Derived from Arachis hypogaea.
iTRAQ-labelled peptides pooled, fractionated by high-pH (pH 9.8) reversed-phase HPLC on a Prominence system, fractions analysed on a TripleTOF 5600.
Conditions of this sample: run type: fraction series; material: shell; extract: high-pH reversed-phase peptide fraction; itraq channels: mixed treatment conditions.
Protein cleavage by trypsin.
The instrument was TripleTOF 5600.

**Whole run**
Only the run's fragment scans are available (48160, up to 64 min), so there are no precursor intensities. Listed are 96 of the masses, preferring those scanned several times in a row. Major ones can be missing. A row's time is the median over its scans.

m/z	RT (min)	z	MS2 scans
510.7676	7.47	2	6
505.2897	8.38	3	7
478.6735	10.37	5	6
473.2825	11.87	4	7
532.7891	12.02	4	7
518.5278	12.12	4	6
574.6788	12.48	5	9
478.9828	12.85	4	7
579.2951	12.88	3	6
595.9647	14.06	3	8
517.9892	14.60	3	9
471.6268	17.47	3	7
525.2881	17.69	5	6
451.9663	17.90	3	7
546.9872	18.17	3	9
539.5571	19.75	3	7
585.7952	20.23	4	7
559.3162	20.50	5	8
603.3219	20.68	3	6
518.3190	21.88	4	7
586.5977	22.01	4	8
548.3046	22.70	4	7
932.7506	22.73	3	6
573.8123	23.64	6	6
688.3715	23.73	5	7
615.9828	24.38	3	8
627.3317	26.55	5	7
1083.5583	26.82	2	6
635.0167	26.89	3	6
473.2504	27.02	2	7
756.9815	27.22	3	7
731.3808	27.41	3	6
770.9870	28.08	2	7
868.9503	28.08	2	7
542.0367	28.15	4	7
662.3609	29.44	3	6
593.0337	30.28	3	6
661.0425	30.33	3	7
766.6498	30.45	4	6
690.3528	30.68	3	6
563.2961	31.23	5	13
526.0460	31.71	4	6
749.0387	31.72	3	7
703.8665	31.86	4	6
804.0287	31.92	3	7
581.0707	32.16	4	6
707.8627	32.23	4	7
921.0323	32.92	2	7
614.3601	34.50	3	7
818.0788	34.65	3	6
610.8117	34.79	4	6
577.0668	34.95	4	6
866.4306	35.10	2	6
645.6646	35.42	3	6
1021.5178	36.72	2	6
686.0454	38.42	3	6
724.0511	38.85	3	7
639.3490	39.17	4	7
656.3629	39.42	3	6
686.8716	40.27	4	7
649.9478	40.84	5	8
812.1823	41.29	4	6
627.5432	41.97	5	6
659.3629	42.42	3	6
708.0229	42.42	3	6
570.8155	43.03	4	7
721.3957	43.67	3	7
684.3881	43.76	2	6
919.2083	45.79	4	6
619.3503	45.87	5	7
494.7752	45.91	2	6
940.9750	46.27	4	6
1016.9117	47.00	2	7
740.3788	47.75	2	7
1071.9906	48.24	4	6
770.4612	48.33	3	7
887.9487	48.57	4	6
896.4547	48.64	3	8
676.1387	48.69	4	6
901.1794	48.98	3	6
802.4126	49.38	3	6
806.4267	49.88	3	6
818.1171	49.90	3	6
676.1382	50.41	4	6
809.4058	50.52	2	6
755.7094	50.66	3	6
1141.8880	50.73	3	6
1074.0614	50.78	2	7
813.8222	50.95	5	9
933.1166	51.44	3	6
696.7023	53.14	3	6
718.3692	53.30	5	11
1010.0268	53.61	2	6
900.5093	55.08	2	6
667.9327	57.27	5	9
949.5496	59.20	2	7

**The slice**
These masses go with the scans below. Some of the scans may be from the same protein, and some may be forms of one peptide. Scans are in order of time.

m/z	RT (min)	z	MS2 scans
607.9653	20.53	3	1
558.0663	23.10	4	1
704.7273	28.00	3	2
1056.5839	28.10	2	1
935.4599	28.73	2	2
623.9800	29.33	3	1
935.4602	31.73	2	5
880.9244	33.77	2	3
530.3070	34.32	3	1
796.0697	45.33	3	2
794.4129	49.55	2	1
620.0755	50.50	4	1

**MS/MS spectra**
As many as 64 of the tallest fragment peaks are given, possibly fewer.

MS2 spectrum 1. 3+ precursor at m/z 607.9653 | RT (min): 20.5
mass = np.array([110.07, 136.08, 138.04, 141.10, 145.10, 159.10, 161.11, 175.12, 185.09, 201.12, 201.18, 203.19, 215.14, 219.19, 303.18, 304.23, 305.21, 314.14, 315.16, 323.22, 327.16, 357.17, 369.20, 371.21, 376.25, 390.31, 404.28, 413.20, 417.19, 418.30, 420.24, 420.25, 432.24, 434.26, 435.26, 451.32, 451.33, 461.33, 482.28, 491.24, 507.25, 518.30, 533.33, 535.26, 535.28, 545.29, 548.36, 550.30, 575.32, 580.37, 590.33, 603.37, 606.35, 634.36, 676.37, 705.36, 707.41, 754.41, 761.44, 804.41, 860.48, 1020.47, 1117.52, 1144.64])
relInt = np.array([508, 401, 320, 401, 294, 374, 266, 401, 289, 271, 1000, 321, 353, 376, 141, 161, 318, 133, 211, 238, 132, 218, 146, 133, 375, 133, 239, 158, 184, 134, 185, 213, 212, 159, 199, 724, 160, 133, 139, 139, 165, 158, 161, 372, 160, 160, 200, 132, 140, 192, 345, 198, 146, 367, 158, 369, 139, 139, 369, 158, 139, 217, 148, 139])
First choice: [+304.2054]-DDVAPSEVDAMVNR
Estimated confidence: 0.55
Close rivals: nothing close
Assignments:
175.12	y1
535.26	b2
705.36	b4
1020.47	y9
420.24	b1
804.41	y7
1117.52	y10
606.35	a3
371.21	y3-NH3

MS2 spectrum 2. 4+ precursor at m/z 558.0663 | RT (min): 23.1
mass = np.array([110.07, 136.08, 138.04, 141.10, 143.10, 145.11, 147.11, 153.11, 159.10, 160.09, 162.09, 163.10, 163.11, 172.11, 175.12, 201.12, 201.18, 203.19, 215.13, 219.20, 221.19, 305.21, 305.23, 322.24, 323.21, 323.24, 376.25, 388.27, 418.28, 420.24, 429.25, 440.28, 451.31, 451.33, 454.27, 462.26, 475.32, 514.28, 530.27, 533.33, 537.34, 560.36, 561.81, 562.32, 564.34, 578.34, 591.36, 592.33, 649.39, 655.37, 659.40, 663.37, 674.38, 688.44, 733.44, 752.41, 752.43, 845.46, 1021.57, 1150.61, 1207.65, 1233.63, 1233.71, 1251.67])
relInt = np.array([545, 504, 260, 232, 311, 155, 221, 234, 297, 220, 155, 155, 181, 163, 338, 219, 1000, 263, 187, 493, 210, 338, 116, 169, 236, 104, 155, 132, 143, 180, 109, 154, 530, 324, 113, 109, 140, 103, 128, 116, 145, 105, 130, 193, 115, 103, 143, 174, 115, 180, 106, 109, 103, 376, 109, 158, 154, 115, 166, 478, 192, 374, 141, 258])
First choice: [+304.2054]-RFGLEGGETLIPGM[+15.9949]K[+304.2054]
Estimated confidence: 0.98
Close rivals: nothing close
Assignments:
451.31	y1
1150.61	b8
1233.63	b9-H2O
305.21	tag ion
1251.67	b9
655.37	y3
1021.57	b7
752.43	y4
591.36	b2-NH3
454.27	b5(2+)

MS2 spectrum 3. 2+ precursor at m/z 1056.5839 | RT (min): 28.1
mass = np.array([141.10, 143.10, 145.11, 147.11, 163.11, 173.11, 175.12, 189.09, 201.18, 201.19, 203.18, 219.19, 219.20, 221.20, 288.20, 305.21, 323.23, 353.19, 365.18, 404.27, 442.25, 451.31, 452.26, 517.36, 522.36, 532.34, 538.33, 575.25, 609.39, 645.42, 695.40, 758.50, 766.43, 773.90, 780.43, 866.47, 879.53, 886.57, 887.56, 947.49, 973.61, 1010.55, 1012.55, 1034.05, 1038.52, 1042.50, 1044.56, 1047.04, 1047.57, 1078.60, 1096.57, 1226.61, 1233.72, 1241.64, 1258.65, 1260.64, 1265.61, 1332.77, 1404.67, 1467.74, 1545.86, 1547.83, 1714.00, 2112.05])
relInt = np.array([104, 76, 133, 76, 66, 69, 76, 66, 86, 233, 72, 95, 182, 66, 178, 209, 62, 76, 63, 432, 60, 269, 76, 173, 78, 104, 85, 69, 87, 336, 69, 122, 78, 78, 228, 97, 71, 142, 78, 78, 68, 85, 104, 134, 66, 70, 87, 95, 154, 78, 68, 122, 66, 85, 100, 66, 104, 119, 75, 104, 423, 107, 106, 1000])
First choice: [+304.2054]-VIQLQSEMVGNASK[+304.2054]
Estimated confidence: 0.99
Close rivals: nothing close
Assignments:
645.42	b3
451.31	y1
305.21	tag ion
517.36	b2
886.57	b5
758.50	b4
1226.61	y9
1332.77	b9
609.39	y3
1010.55	y7
879.53	y6
973.61	b6

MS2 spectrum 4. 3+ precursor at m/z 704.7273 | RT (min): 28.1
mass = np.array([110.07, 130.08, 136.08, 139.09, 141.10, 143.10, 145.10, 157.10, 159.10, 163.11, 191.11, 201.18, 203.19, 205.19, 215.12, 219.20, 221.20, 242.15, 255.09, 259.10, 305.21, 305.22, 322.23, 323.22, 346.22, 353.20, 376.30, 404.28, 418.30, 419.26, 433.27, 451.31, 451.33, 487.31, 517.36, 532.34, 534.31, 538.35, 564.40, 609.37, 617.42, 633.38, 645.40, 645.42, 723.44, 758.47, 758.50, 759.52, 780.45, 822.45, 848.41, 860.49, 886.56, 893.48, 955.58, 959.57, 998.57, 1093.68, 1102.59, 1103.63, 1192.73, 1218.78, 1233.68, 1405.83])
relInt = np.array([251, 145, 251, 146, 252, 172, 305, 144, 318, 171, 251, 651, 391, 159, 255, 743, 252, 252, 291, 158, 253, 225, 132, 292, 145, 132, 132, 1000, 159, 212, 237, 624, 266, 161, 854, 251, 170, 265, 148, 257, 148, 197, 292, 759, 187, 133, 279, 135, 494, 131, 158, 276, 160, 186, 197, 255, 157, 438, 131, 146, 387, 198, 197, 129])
The same neutral mass as scan 3, at another charge and at about the same time. Shared peaks include that scan's b2, b3, b4, b5 and y1.
First choice: [+304.2054]-VIQLQSEMVGNASK[+304.2054]
Estimated confidence: 0.99
Close rivals: nothing close
Assignments:
404.28	b1
517.36	b2
645.42	b3
780.45	y5
758.50	b4
451.33	y1
538.35	y2
1233.68	b8
955.58	b6-H2O
723.44	y4
886.56	b5
617.42	a3

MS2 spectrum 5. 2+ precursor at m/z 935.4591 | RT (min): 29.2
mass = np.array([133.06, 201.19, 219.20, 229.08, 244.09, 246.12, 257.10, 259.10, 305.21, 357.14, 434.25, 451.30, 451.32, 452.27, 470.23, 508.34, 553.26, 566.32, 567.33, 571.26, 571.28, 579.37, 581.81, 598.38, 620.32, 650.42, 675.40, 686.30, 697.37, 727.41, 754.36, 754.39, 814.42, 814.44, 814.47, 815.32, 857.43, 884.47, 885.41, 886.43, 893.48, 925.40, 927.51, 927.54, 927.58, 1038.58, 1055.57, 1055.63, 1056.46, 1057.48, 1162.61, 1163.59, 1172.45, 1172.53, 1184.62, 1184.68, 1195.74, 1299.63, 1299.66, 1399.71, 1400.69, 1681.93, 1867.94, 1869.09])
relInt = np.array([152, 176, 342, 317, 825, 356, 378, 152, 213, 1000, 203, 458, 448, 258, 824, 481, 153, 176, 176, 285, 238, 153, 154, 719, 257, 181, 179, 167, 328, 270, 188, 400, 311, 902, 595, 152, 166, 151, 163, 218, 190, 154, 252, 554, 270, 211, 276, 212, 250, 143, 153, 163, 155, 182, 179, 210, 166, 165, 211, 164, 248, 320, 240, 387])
First choice: [+42.0106]-ADQLTDEQISEFK[+304.2054]
Estimated confidence: 0.99
Close rivals: nothing close
Assignments:
357.14	b3
470.23	b4
598.38	y2
814.47	y4
927.54	y5
451.32	y1
229.08	b2
571.26	b5
1038.58	y6-NH3
1299.66	y8
686.30	b6
925.40	b8-H2O
553.26	b5-H2O

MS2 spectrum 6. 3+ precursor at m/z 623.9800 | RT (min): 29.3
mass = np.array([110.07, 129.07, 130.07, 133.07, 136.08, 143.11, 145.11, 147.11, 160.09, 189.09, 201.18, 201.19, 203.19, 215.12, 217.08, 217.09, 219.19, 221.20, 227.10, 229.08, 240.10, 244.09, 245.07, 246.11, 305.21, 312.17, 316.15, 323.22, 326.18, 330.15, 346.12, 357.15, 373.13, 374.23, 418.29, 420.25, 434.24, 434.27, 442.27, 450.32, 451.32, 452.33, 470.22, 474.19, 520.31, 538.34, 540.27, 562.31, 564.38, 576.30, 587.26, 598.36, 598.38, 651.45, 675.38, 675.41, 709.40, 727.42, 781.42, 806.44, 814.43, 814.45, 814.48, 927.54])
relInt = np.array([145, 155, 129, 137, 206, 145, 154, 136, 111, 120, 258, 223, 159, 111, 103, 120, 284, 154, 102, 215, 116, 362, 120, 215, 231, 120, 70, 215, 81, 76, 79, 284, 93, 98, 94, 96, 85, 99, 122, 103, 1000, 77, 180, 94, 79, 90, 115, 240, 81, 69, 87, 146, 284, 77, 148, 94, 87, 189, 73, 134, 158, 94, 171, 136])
Same neutral mass as scan 5, at another charge and at about the same time. The peaks in common include that scan's b2, b3, b4, y1, y2 and y5.
First choice: [+42.0106]-ADQLTDEQISEFK[+304.2054]
Estimated confidence: 0.99
Close rivals: nothing close
Assignments:
451.32	y1
357.15	b3
598.38	y2
305.21	tag ion
229.08	b2
727.42	y3
470.22	b4
927.54	y5
814.45	y4
346.12	int TDE

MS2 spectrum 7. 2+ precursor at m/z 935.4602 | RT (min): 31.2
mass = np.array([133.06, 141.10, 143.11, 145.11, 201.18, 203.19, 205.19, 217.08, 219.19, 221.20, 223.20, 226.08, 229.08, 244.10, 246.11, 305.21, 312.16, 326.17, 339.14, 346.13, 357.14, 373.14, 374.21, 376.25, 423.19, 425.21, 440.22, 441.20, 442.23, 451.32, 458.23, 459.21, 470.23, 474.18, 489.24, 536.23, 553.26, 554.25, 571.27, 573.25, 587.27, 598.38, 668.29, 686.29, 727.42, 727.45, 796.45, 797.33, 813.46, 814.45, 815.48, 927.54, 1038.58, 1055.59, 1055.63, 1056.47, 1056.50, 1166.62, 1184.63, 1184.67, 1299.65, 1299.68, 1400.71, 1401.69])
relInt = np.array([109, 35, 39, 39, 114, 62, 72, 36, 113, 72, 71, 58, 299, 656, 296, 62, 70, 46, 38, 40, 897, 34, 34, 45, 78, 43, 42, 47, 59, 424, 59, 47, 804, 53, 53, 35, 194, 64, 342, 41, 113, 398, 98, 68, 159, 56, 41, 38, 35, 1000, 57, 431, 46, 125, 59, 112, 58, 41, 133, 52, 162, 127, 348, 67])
The same precursor as scan 5, but 2 min later. Recurring here: that scan's b4, b5, b6, y1, y2, y4, y5 and y8.
First choice: [+42.0106]-ADQLTDEQISEFK[+304.2054]
Estimated confidence: 0.99
Close rivals: nothing close
Assignments:
814.45	y4
357.14	b3
470.23	b4
927.54	y5
451.32	y1
598.38	y2
1400.71	y9
571.27	b5
229.08	b2
553.26	b5-H2O
727.42	y3
1184.63	y7
1299.68	y8
1055.59	y6
668.29	b6-H2O
686.29	b6
554.25	b5-NH3
305.21	tag ion
458.23	int DQLT
442.23	a4
1056.50	b9
474.18	int TDEQ
1038.58	y6-NH3
796.45	y4-H2O
1166.62	y7-H2O
797.33	b7-H2O
217.08	int TD
373.14	int DEQ

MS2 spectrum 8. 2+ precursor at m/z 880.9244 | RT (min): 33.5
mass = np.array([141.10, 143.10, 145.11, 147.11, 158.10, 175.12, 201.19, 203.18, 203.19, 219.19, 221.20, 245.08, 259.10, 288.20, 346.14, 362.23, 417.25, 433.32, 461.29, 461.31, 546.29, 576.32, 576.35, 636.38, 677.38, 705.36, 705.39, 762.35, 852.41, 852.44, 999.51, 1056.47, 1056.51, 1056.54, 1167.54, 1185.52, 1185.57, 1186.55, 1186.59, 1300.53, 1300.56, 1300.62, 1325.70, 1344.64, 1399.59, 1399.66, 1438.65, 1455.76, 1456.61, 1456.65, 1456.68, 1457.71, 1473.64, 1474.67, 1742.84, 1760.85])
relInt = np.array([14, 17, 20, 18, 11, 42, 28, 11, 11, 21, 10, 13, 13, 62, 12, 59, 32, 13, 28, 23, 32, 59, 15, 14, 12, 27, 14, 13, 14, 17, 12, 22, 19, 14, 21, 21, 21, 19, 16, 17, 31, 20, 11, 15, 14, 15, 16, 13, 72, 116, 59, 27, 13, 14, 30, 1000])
First choice: [+304.2054]-GVDEFFSEEEIR
Estimated confidence: 0.99
Close rivals: nothing close
Assignments:
288.20	y2
576.32	b3
362.23	b1
175.12	y1
417.25	y3
546.29	y4
1300.56	y10
1167.54	y9-H2O
1056.51	y8
852.44	b5
1344.64	b9
1399.66	y11
1473.64	b10
999.51	b6

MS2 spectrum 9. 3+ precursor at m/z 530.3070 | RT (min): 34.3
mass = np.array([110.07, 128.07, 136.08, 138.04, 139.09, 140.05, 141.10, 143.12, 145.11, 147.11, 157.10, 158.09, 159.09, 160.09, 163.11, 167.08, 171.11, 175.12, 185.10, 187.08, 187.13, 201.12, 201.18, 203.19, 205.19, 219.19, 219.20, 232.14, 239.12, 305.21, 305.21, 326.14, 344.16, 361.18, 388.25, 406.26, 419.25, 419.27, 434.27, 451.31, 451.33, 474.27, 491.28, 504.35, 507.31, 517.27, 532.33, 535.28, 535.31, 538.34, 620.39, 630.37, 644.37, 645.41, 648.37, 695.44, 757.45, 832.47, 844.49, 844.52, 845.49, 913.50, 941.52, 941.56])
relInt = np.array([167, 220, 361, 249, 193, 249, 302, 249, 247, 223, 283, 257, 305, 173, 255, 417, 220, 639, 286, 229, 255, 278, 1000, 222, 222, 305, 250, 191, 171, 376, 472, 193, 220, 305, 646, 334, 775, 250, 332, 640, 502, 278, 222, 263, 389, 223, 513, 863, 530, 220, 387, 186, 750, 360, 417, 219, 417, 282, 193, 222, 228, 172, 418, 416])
First choice: [+304.2054]-TEIPSLGLLGER
Estimated confidence: 0.99
Close rivals: nothing close
Assignments:
644.37	y6
175.12	y1
535.31	b2
757.45	y7
941.56	y9
507.31	a2
620.39	a3
406.26	b1
361.18	y3
832.47	b5
474.27	y4
158.09	y1-NH3
344.16	y3-NH3
844.49	y8
630.37	b3-H2O

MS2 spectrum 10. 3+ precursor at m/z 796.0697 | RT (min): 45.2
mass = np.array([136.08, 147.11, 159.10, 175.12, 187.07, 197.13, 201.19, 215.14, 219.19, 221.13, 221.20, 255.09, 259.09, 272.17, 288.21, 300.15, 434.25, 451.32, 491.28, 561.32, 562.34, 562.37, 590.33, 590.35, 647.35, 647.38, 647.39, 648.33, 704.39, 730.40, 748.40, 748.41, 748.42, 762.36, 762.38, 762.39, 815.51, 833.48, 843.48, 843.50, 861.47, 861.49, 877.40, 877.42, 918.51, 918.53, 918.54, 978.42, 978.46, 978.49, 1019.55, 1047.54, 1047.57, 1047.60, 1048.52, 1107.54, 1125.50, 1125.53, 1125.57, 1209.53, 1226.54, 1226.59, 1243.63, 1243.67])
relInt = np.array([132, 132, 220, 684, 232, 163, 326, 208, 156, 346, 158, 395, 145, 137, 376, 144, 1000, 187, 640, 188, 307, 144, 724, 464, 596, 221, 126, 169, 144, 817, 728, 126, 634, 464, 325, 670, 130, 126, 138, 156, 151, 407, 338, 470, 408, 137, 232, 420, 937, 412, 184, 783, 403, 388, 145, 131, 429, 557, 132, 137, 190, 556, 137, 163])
First choice: [+304.2054]-EGVGTLGELTFTDNSSWIR
Estimated confidence: 0.99
Close rivals: nothing close
Assignments:
434.25	b1
978.46	y8
730.40	b5-H2O
175.12	y1
762.39	y6
491.28	b2
1125.53	y9
1226.59	y10
877.42	y7
590.35	b3
861.49	b6
1047.57	b8
288.21	y2
562.34	a3
187.07	int GE
647.38	b4
159.10	immonium W
215.14	int TL
561.32	y4
1243.67	b10-H2O
843.48	b6-H2O
918.53	b7
1209.53	y10-NH3
1107.54	y9-H2O
748.41	b5

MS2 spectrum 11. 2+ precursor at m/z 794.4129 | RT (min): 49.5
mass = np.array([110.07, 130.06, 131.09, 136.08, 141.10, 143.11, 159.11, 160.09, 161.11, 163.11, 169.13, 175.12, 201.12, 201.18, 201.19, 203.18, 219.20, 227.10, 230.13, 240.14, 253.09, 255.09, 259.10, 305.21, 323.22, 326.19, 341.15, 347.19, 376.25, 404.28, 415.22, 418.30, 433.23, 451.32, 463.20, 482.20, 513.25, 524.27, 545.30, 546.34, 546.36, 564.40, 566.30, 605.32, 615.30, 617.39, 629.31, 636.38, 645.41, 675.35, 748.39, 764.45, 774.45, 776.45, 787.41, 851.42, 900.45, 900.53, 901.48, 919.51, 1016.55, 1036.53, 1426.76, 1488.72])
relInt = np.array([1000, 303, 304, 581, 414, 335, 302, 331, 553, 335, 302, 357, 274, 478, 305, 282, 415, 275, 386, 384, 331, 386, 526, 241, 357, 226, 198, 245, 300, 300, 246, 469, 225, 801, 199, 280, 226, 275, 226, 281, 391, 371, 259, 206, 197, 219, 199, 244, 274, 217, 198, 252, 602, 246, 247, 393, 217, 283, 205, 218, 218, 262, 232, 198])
First choice: unidentified

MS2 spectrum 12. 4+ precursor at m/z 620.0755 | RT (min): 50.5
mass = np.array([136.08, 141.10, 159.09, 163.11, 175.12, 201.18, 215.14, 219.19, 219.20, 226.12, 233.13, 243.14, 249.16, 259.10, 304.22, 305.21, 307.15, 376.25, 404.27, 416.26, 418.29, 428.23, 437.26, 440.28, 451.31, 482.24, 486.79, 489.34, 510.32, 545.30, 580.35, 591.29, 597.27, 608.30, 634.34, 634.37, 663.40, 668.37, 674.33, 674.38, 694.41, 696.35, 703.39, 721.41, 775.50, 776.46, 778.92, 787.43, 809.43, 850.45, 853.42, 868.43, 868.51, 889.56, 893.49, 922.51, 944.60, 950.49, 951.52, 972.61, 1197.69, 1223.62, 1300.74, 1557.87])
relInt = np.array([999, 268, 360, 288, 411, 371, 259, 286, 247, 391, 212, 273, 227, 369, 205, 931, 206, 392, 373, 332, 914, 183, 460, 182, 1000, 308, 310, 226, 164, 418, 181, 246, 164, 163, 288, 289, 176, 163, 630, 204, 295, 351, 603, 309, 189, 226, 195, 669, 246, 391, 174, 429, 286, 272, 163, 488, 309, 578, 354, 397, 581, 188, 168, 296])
First choice: [+304.2054]-LTDSFLDGTSSVYLEELQR
Estimated confidence: 0.90
Close rivals: nothing close
Assignments:
136.08	immonium Y
305.21	tag ion
418.29	b1
787.43	y6
674.33	y5
703.39	b4-H2O
950.49	y7
545.30	y4
175.12	y1
850.45	b5-H2O
416.26	y3
721.41	b4
634.37	b3
1223.62	y10

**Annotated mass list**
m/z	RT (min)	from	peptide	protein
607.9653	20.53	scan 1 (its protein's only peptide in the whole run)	[+304.2054]-DDVAPSEVDAMVNR (uncertain)	Stress-response A/B barrel domain-containing protein (A0A445EPD0), if the peptide is right (rests on one peptide)
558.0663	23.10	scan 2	[+304.2054]-RFGLEGGETLIPGM[+15.9949]K[+304.2054]	2-oxoglutarate dehydrogenase, mitochondrial (A0A445DAA8)
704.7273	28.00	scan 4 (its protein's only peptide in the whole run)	[+304.2054]-VIQLQSEMVGNASK[+304.2054]	THAP4-like heme-binding domain-containing protein (A0A444Y1S6) (rests on one peptide)
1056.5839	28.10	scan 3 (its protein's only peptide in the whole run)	[+304.2054]-VIQLQSEMVGNASK[+304.2054]	THAP4-like heme-binding domain-containing protein (A0A444Y1S6) (rests on one peptide)
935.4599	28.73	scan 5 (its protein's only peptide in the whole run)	[+42.0106]-ADQLTDEQISEFK[+304.2054]	EF-hand domain-containing protein (A0A444YQB9) (rests on one peptide)
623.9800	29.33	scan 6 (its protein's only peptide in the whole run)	[+42.0106]-ADQLTDEQISEFK[+304.2054]	EF-hand domain-containing protein (A0A444YQB9) (rests on one peptide)
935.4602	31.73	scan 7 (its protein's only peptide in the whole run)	[+42.0106]-ADQLTDEQISEFK[+304.2054]	EF-hand domain-containing protein (A0A444YQB9) (rests on one peptide)
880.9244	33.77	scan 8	[+304.2054]-GVDEFFSEEEIR	Calmodulin-binding protein 60 B (A0A445AV84)
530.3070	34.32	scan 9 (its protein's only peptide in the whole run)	[+304.2054]-TEIPSLGLLGER	VHS domain-containing protein (A0A444XWY0) (rests on one peptide)
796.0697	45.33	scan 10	[+304.2054]-EGVGTLGELTFTDNSSWIR	Calmodulin-binding protein 60 B (A0A445AV84)
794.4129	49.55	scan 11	unknown	-
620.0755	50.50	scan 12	[+304.2054]-LTDSFLDGTSSVYLEELQR	2-oxoglutarate dehydrogenase, mitochondrial (A0A445DAA8)

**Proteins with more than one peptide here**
- Scans 2 and 12: 2 peptides of 2-oxoglutarate dehydrogenase, mitochondrial (Ahy_A04g017206, A0A445DAA8). These scans cover residues 71-89 and 271-285 of its 1030 residues.
- Scans 8 and 10: 2 peptides of Calmodulin-binding protein 60 B (Ahy_B01g055097, A0A445AV84). These scans cover residues 239-257 and 584-595 of its 684 residues.